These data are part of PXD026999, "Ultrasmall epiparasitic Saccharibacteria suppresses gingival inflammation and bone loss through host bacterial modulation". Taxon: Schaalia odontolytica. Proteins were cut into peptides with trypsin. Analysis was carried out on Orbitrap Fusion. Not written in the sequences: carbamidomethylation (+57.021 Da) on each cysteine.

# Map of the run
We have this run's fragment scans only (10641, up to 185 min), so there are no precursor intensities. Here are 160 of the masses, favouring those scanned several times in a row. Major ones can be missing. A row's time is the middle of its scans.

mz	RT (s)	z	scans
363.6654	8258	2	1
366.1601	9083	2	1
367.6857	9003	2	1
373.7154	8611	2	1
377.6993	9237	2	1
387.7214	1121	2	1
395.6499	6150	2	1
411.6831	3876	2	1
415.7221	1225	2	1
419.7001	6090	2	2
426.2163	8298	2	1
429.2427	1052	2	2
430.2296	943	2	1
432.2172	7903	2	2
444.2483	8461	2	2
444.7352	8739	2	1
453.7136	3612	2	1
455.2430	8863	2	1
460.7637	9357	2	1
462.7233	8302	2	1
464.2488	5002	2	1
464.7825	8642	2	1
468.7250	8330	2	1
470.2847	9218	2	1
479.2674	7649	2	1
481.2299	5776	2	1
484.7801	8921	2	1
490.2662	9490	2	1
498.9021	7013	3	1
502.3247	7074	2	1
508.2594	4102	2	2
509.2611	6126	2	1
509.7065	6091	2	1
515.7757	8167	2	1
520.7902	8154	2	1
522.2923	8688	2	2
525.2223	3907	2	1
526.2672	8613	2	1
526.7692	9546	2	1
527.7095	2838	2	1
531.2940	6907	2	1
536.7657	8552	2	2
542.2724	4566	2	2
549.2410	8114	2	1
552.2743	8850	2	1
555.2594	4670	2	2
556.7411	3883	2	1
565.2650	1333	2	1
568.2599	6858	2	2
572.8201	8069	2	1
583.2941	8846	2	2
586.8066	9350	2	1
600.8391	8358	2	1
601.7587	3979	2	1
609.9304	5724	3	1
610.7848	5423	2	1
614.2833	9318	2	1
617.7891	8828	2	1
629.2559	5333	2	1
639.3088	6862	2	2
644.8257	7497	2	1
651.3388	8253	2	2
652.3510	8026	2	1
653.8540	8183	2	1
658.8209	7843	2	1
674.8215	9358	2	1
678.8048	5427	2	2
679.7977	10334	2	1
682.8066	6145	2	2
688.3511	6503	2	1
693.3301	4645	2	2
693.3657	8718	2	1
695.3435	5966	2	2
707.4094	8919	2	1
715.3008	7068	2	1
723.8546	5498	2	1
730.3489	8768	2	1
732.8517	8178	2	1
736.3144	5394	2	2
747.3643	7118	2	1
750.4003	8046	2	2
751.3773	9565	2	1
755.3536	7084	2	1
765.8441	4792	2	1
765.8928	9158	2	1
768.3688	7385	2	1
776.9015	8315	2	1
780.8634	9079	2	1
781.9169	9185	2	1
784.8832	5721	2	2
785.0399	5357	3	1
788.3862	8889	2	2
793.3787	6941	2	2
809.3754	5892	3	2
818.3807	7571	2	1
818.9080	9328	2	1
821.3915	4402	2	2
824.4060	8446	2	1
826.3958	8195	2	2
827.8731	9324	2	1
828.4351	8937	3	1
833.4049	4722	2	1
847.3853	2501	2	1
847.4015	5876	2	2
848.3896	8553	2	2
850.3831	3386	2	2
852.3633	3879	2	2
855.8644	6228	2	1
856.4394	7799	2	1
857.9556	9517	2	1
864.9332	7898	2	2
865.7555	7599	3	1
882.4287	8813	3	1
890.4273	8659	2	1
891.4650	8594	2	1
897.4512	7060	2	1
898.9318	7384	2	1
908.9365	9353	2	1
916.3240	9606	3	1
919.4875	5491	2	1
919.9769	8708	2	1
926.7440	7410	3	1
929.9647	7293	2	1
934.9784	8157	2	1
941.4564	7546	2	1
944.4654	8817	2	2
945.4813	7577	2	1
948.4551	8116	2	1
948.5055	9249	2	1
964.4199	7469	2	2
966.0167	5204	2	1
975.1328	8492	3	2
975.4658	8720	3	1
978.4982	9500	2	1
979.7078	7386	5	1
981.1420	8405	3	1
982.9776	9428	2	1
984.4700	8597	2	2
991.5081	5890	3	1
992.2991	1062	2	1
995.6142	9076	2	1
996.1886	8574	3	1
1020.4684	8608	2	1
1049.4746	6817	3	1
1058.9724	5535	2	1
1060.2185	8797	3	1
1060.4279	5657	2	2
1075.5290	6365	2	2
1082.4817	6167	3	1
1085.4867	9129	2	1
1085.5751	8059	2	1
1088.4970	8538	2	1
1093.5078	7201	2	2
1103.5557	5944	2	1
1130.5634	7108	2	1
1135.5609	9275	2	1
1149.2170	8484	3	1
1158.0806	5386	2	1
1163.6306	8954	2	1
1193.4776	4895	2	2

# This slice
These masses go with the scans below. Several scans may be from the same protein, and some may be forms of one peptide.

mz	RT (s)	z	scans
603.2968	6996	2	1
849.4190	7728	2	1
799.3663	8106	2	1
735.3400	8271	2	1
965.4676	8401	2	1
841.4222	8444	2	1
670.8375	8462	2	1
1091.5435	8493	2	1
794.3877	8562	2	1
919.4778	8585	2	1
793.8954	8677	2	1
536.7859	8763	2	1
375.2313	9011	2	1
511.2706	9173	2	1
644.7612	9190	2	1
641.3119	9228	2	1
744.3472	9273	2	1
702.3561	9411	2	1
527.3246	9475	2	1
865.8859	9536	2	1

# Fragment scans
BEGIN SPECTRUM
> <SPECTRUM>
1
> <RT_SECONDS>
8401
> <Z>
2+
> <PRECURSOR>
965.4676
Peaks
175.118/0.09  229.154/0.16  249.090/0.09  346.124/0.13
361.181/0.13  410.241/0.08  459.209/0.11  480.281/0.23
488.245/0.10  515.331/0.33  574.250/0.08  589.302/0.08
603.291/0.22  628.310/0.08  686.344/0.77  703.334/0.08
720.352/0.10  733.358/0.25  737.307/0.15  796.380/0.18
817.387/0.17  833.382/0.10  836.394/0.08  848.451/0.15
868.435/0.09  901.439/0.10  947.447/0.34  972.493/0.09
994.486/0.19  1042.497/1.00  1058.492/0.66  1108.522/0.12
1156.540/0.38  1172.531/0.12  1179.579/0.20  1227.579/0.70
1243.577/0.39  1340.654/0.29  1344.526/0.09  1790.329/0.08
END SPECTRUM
ID: TM(+15.99)VNQIANPQMPEVGER
Est. probability: 0.90
Fragment ions:
175.12 y1
249.09 b2
361.18 y3
686.34 y6
703.33 b6
817.39 y7
1042.50 y9
1156.54 y10
1227.58 y11
1340.65 y12

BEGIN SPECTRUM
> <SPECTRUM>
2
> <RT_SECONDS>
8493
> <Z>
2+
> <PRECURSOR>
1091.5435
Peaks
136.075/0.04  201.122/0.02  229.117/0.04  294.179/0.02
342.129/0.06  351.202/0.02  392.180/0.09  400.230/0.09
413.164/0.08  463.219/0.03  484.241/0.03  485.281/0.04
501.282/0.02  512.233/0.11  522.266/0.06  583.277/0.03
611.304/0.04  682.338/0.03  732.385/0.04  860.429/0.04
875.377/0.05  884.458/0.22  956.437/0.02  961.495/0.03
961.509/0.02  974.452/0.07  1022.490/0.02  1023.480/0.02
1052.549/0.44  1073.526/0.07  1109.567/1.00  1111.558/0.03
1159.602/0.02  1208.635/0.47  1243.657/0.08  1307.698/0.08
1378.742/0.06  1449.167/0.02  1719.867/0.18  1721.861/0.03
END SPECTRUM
ID: DIYAPDEAVVGPAPQSATPAGR
Est. probability: 0.99
Fragment ions:
136.08 Y immonium
201.12 a2
229.12 b2
342.13 internal PDE
392.18 b3
400.23 y4
413.16 internal APDE
463.22 b4
501.28 y5
512.23 internal PDEAV
611.30 internal PDEAVV
860.43 y18++
875.38 b8
884.46 y9
956.44 b9-H2O
974.45 b9
1052.55 y11
1073.53 b10
1109.57 y12
1208.64 y13
1307.70 y14
1378.74 y15
1719.87 y18

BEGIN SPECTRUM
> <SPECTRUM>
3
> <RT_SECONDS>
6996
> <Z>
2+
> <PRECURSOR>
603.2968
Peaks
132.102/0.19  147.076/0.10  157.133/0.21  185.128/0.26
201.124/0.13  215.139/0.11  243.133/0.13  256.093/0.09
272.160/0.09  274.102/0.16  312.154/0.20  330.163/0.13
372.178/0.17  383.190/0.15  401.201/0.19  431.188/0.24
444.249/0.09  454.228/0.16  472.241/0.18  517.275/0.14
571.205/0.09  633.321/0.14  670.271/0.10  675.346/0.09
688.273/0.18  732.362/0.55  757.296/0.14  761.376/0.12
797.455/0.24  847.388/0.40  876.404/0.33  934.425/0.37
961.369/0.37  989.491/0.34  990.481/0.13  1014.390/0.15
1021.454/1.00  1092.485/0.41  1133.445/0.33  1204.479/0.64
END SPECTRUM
ID: IASSDGASAEAAR
Est. probability: 0.90
Fragment ions:
157.13 a2
185.13 b2
272.16 b3
517.28 y5
675.35 y7
732.36 y8
847.39 y9
934.43 y10
1021.45 y11
1092.49 y12

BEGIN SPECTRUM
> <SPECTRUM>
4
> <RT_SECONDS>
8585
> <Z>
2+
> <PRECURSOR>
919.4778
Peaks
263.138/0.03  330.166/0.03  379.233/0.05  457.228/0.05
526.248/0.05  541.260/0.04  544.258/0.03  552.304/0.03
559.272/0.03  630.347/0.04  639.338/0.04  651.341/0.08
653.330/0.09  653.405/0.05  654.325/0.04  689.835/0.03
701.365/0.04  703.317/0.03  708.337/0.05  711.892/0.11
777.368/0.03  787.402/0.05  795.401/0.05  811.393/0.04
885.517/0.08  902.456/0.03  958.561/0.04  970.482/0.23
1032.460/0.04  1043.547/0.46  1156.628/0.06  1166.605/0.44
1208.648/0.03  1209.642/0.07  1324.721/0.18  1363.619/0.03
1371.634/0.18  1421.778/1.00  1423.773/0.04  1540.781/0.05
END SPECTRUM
ID: SSGANPPALPESVAAATAAR
Est. probability: 0.60
Lower-ranked matches: TDLTQIPVPNEGPITDK (0.15)
Fragment ions (top candidate):
379.23 internal PPAL
795.40 b9
1043.55 y11
1156.63 y12
1209.64 y13-H2O
1324.72 y14
1421.78 y15

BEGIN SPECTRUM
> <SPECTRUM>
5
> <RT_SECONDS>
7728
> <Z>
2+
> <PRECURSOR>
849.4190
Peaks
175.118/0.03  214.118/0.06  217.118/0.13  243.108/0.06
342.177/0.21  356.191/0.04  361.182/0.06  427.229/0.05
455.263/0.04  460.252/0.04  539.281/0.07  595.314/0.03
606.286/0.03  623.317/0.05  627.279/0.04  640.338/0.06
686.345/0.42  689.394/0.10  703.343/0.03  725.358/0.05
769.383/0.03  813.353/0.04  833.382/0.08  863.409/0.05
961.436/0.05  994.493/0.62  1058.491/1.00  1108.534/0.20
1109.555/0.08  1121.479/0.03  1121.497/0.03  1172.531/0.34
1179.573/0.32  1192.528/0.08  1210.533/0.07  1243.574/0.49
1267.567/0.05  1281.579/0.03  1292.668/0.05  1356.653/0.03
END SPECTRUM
Compared with scan 1, the neutral mass is about 232.10 Da lighter. Shared peaks include scan 1's y1, y3 and y6.
ID: VNQIANPQM(+15.99)PEVGER
Est. probability: 0.99
Fragment ions:
175.12 y1
214.12 b2
243.11 internal NQ
342.18 b3
356.19 internal NQI
361.18 y3
427.23 internal NQIA
455.26 b4
460.25 y4
623.32 b6-NH3
640.34 b6
686.35 y6
769.38 y7-CH4SO
833.38 y7
961.44 y8
994.49 y9-CH4SO
1058.49 y9
1108.53 y10-CH4SO
1172.53 y10
1179.57 y11-CH4SO
1243.57 y11
1356.65 y12

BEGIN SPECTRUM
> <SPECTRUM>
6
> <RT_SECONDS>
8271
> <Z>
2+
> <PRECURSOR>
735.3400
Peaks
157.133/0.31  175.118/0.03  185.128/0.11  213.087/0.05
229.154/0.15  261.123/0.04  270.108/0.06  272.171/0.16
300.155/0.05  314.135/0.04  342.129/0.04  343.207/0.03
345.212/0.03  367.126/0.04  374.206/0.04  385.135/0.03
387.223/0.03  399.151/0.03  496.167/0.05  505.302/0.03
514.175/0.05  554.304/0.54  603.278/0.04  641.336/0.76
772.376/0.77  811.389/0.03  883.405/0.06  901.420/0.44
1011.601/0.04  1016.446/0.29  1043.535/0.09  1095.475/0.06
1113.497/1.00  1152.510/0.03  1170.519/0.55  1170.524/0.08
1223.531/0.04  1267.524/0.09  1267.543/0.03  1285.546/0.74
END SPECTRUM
ID: AIDGPDEMSPNAPR
Est. probability: 0.99
Fragment ions:
157.13 a2
175.12 y1
185.13 b2
213.09 internal PD
270.11 internal DGP
272.17 y2
300.16 b3
342.13 internal PDE
343.21 y3
385.14 internal DGPD
399.15 internal GPDE
554.30 y5
641.34 y6
772.38 y7
883.41 y8-H2O
901.42 y8
1016.45 y9
1113.50 y10
1152.51 y11-H2O
1170.52 y11
1267.54 y12-H2O
1285.55 y12

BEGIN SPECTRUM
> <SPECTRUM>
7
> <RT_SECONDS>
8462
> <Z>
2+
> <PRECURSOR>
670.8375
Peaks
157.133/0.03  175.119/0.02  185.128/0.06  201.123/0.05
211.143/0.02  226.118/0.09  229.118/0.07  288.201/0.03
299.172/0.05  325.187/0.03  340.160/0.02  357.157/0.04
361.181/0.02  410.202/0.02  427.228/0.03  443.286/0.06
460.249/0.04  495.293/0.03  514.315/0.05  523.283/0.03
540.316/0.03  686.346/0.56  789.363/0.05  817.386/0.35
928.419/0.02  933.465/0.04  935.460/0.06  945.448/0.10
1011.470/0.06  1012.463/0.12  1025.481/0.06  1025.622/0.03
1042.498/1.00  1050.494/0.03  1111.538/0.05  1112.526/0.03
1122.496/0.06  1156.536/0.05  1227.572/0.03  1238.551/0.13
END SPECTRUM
Relative to scan 5, this peptide measures about 357.16 Da lighter. Recurring here: scan 5's y1, y3, y4 and y6.
ID: IANPQMPEVGER
Est. probability: 0.99
Fragment ions:
157.13 a2
175.12 y1
185.13 b2
201.12 internal EV-CO
226.12 internal PQ
229.12 internal EV
299.17 b3
340.16 internal NPQ
357.16 internal PQM
361.18 y3
460.25 y4
686.35 y6
817.39 y7
928.42 y8-NH3
945.45 y8
1025.48 y9-NH3
1042.50 y9
1156.54 y10
1227.57 y11

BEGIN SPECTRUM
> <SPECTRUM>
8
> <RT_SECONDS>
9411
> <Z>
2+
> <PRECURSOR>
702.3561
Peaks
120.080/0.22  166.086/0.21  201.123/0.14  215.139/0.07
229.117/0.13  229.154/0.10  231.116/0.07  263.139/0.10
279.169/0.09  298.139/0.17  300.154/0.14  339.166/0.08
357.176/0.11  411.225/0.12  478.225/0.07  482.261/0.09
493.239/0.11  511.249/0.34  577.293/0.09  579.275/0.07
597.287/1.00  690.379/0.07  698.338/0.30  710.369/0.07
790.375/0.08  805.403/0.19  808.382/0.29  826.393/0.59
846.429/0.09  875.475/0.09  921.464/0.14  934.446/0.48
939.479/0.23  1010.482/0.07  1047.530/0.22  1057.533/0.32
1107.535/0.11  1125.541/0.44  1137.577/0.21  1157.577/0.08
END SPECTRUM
ID: EGLGATPAEIADIF
Est. probability: 0.90
Fragment ions:
120.08 F immonium
166.09 y1
201.12 internal DI-CO
229.12 internal DI
279.17 y2
298.14 internal PAE
300.15 b3
339.17 b4-H2O
357.18 b4
411.23 internal PAEI
482.26 internal PAEIA
511.25 b6-H2O
597.29 internal PAEIAD
808.38 b9-H2O
826.39 b9
921.46 b10-H2O
939.48 b10
1047.53 y10
1107.54 b12-H2O
1125.54 b12

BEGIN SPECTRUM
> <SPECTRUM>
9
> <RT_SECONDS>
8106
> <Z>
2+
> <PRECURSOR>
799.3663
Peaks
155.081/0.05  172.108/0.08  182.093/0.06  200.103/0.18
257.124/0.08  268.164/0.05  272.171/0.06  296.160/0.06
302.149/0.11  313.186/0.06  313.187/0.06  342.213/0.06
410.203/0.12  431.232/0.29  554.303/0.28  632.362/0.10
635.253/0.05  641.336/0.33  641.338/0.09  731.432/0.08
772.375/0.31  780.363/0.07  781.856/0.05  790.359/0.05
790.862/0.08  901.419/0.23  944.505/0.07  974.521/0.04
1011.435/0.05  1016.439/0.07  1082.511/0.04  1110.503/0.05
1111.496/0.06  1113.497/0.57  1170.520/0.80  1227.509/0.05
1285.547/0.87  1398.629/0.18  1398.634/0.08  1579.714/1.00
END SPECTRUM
Compared with scan 6, the neutral mass is about 128.05 Da heavier. The peaks in common include scan 6's y5, y6, y7, y8, y9, y10, y11 and y12. Shifted by that mass: that scan's b2 to 313.19 (b3 here).
ID: QAIDGPDEMSPNAPR
Est. probability: 0.99
Fragment ions:
155.08 internal GP
172.11 a2
182.09 b2-H2O
200.10 b2
272.17 y2
296.16 b3-NH3
313.19 b3
410.20 b4-H2O
554.30 y5
641.34 y6
772.38 y7
790.36 parent-H2O++
790.86 parent-H2O++ M+1
901.42 y8
1016.44 y9
1113.50 y10
1170.52 y11
1285.55 y12
1398.63 y13

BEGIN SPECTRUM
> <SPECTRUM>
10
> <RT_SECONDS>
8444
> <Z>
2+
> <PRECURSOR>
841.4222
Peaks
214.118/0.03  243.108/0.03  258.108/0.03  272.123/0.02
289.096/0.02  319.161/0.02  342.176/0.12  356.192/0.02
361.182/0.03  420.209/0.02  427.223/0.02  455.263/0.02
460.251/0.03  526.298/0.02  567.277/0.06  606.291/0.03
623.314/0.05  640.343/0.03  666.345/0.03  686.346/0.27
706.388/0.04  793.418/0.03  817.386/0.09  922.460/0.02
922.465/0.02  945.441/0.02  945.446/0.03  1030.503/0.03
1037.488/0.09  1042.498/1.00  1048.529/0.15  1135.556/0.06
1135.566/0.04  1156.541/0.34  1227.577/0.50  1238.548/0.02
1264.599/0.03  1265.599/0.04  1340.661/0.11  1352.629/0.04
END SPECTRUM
Compared with scan 5, the neutral mass is about 15.99 Da lighter. Shared peaks include that scan's b2, b3, b4, b6, y3, y4 and y6. Shifted by that mass: scan 5's y7 to 817.39, y8 to 945.45, y9 to 1042.50, y10 to 1156.54, y11 to 1227.58.
ID: VNQIANPQMPEVGER
Est. probability: 0.99
Fragment ions:
214.12 b2
243.11 internal NQ
342.18 b3
356.19 internal NQI
361.18 y3
455.26 b4
460.25 y4
526.30 b5
623.31 b6-NH3
640.34 b6
686.35 y6
817.39 y7
945.45 y8
1042.50 y9
1156.54 y10
1227.58 y11
1340.66 y12

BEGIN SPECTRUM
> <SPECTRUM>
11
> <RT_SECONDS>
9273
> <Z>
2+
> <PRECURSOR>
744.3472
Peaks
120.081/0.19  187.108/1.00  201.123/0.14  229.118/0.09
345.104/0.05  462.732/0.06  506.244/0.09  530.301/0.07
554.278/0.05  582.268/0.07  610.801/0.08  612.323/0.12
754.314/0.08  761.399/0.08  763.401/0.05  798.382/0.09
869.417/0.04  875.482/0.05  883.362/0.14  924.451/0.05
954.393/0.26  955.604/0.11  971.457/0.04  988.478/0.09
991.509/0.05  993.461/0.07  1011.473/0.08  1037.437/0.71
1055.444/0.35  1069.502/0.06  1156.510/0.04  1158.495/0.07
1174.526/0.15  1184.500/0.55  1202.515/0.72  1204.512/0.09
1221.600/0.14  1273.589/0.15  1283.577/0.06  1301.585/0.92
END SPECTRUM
ID: LMAEHGDEATFVPA
Est. probability: 0.99
Fragment ions:
120.08 F immonium
187.11 y2
554.28 a5
582.27 b5
754.31 b7
883.36 b8
954.39 b9
1037.44 b10-H2O
1055.44 b10
1184.50 b11-H2O
1202.52 b11
1273.59 a12
1283.58 b12-H2O
1301.59 b12

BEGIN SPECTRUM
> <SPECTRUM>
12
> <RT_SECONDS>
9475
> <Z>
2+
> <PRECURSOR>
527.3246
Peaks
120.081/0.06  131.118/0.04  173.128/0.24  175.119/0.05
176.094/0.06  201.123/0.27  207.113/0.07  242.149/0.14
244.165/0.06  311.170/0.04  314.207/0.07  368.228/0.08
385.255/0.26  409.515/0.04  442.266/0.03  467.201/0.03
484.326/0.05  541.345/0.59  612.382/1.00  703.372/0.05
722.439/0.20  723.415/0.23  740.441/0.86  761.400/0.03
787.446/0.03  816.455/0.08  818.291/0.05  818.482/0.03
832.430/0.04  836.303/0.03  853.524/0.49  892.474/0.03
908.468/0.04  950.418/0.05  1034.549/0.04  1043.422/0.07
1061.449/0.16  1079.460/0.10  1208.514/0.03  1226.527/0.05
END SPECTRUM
ID: SLLQAGVPLR
Est. probability: 0.99
Fragment ions:
173.13 a2
175.12 y1
201.12 b2
242.15 internal LQ
314.21 b3
368.23 y3-NH3
385.26 y3
442.27 b4
484.33 y4
541.35 y5
612.38 y6
723.42 y7-NH3
740.44 y7
853.52 y8

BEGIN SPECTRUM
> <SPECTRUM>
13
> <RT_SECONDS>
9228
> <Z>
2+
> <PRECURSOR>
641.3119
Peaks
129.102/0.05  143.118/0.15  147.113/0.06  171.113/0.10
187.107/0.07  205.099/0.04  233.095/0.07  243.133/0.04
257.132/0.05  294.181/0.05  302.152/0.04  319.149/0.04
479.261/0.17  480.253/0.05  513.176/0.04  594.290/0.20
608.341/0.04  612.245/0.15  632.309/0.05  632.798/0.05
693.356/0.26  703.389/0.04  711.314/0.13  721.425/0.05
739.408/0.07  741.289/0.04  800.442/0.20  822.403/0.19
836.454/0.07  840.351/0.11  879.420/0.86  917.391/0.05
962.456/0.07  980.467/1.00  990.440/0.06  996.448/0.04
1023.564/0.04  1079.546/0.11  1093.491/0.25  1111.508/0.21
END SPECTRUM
ID: GLMTGEVDGQFK
Est. probability: 0.99
Fragment ions:
129.10 y1-H2O
143.12 a2
147.11 y1
171.11 b2
205.10 internal MT-CO
233.10 internal MT
294.18 y2
302.15 b3
479.26 y4
594.29 y5
632.31 parent-H2O++
632.80 parent-NH3++
693.36 y6
822.40 y7
879.42 y8
962.46 y9-H2O
980.47 y9
1093.49 y10-H2O
1111.51 y10

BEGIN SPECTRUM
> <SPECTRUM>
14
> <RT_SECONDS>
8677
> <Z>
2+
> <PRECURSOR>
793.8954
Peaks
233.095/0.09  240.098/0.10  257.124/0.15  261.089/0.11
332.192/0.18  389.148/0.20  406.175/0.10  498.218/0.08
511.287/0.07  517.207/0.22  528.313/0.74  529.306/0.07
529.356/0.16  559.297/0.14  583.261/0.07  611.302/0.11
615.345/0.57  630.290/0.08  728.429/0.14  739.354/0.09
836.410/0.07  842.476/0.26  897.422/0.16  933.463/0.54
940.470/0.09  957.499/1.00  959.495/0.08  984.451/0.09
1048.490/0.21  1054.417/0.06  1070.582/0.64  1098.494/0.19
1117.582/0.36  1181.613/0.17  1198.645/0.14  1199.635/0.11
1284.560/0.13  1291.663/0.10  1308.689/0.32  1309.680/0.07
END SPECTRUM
ID: MEQQIDNLSPVNAK
Est. probability: 0.99
Fragment ions:
233.10 a2
257.12 internal QQ
261.09 b2
332.19 y3
389.15 b3
511.29 y5-NH3
517.21 b4
528.31 y5
615.35 y6
630.29 b5
728.43 y7
842.48 y8
940.47 y9-NH3
957.50 y9
1070.58 y10
1181.61 y11-NH3
1198.65 y11
1308.69 y12-H2O
1309.68 y12-NH3

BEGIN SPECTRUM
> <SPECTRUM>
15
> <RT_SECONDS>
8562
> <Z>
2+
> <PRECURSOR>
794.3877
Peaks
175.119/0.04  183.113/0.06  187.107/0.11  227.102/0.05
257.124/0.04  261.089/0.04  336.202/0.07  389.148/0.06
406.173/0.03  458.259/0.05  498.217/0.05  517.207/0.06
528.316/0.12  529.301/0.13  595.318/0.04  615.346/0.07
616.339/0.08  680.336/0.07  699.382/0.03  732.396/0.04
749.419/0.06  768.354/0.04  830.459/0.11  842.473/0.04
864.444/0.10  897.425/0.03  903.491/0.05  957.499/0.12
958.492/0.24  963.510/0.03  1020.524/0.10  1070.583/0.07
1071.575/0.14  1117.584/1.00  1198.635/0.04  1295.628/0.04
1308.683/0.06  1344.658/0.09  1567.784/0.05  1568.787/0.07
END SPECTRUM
ID: MEQQIDN(+0.98)LSPVNAK
Est. probability: 0.35
Lower-ranked matches: MEQQIDNLSPVN(+0.98)AK (0.20); MEQQIDNLSPVNAK picked at isotope +1 (0.05)
Fragment ions (top candidate):
261.09 b2
389.15 b3
517.21 b4
528.32 y5
615.35 y6
958.49 y9
1071.58 y10

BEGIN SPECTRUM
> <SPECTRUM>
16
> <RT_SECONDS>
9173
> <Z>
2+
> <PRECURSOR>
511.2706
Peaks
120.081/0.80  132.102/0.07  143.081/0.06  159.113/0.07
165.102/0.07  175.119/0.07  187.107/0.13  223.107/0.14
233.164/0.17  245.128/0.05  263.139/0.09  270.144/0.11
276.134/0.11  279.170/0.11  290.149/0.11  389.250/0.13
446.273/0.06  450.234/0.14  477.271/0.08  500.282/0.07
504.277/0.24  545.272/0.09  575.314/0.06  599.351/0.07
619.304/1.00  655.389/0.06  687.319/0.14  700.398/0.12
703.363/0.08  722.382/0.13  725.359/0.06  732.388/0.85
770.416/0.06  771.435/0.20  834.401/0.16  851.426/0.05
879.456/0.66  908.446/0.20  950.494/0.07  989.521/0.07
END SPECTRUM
ID: AAFLDDITR
Est. probability: 0.99
Fragment ions:
120.08 F immonium
143.08 b2
175.12 y1
290.15 b3
389.25 y3
504.28 y4
619.30 y5
732.39 y6
879.46 y7
950.49 y8

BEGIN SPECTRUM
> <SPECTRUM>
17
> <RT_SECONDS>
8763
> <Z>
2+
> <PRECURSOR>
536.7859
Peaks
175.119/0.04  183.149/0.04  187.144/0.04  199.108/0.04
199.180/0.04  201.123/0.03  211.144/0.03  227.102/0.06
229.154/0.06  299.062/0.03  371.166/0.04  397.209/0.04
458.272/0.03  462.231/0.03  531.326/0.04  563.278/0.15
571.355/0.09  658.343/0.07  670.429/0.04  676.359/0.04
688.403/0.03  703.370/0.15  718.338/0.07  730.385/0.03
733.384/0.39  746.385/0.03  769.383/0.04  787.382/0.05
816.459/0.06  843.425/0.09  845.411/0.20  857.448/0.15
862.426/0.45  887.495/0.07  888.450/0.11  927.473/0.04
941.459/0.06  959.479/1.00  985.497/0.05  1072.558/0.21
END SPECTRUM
ID: LPEGLTEASR
Est. probability: 0.99
Fragment ions:
175.12 y1
183.15 a2
199.11 internal PE-CO
211.14 b2
227.10 internal PE
397.21 b4
462.23 y4
563.28 y5
676.36 y6
733.38 y7
862.43 y8
941.46 y9-H2O
959.48 y9
1072.56 parent

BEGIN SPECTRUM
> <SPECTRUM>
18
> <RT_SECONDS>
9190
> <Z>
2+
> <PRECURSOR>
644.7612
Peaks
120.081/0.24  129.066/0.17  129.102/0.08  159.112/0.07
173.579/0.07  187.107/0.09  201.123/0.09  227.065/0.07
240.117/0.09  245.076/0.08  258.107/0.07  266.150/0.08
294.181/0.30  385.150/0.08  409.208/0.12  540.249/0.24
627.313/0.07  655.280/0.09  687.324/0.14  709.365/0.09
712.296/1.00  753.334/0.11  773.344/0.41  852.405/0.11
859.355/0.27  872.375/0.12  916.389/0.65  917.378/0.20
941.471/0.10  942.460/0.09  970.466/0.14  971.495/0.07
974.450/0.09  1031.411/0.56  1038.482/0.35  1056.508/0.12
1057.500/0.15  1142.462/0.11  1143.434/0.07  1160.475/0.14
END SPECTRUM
ID: GAEDGFGDMDFK
Est. probability: 0.99
Fragment ions:
120.08 F immonium
129.07 b2
129.10 y1-H2O
227.07 internal ED-H2O
245.08 internal ED
258.11 b3
294.18 y2
409.21 y3
540.25 y4
655.28 y5
712.30 y6
859.36 y7
916.39 y8
1031.41 y9
1142.46 y10-H2O
1143.43 y10-NH3

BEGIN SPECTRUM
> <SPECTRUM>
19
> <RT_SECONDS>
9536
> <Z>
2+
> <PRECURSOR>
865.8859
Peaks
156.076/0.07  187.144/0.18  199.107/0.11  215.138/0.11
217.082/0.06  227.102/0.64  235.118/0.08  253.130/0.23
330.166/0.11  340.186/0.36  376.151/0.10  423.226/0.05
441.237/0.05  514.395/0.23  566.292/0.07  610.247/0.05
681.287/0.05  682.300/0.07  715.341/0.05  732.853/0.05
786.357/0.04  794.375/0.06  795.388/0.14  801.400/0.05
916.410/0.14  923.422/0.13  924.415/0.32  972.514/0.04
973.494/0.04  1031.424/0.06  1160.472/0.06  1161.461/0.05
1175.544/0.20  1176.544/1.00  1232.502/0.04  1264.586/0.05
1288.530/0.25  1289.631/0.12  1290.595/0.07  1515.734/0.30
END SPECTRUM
ID: TDILGAEDGFGDMDFK
Est. probability: 0.85
Fragment ions:
217.08 b2
330.17 b3
916.41 y8
1031.42 y9
1160.47 y10
1288.53 y12

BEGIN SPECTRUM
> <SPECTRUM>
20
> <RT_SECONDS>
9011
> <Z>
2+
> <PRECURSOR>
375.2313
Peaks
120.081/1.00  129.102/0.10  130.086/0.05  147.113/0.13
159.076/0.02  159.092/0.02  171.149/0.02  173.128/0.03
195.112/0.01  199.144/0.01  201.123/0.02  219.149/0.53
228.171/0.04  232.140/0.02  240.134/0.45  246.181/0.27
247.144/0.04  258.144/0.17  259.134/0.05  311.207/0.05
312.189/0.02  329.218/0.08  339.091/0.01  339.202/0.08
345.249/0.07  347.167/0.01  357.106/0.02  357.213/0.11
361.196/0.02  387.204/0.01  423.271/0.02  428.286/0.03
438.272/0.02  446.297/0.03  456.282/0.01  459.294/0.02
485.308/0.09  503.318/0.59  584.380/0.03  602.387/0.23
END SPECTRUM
ID: FVGTVVK
Est. probability: 0.99
Fragment ions:
120.08 F immonium
129.10 y1-H2O
130.09 y1-NH3
147.11 y1
159.08 internal GT
171.15 internal VV-CO
173.13 internal TV-CO
199.14 internal VV
201.12 internal TV
219.15 a2
228.17 y2-H2O
240.13 internal VGT-H2O
246.18 y2
247.14 b2
258.14 internal VGT
345.25 y3
357.21 internal VGTV
387.20 b4-H2O
428.29 y4-H2O
446.30 y4
485.31 y5-H2O
503.32 y5
584.38 y6-H2O
602.39 y6

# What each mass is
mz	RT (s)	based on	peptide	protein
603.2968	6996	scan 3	IASSDGASAEAAR	pnp
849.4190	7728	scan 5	VNQIANPQM(+15.99)PEVGER	pnp
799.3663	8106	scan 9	QAIDGPDEMSPNAPR	pnp
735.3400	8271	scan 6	AIDGPDEMSPNAPR	pnp
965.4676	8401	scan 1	TM(+15.99)VNQIANPQMPEVGER	pnp
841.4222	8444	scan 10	VNQIANPQMPEVGER	pnp
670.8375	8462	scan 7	IANPQMPEVGER	pnp
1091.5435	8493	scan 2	DIYAPDEAVVGPAPQSATPAGR	purC
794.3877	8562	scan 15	MEQQIDN(+0.98)LSPVNAK (only a guess)	pnp, if the peptide is right
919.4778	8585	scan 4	SSGANPPALPESVAAATAAR (uncertain)	purC, if the peptide is right
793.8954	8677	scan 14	MEQQIDNLSPVNAK	pnp
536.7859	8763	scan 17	LPEGLTEASR	purC
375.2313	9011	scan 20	FVGTVVK	pnp
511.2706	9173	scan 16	AAFLDDITR	6-phosphogluconate dehydrogenase, decarboxylating (A0A2I1HYG0)
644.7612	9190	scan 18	GAEDGFGDMDFK	pnp
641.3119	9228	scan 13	GLMTGEVDGQFK	pnp
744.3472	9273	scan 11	LMAEHGDEATFVPA	6-phosphogluconate dehydrogenase, decarboxylating (A0A2I1HYG0)
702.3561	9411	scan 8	EGLGATPAEIADIF	6-phosphogluconate dehydrogenase, decarboxylating (A0A2I1HYG0)
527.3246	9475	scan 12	SLLQAGVPLR	pnp
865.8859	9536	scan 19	TDILGAEDGFGDMDFK	pnp

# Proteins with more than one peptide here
- Scans 1, 3, 5, 6, 7, 9, 10, 12, 13, 14, 18, 19 and 20: 12 peptides of Polyribonucleotide nucleotidyltransferase (pnp, A0A0V8RRH6). These scans cover residues 391-404, 479-488, 497-508, 513-528, 573-587 and 630-666 of its 781 residues. Scan 15 may belong here too.
- Scans 2 and 17: 2 peptides of Phosphoribosylaminoimidazole-succinocarboxamide synthase (purC, A0A0V8RYE4). These scans cover residues 18-39 and 166-175 of its 333 residues. Scan 4 may belong here too.
- Scans 8, 11 and 16: 3 peptides of 6-phosphogluconate dehydrogenase, decarboxylating (CYJ22_08585, A0A2I1HYG0). These scans cover residues 49-62, 213-226 and 379-387 of its 488 residues.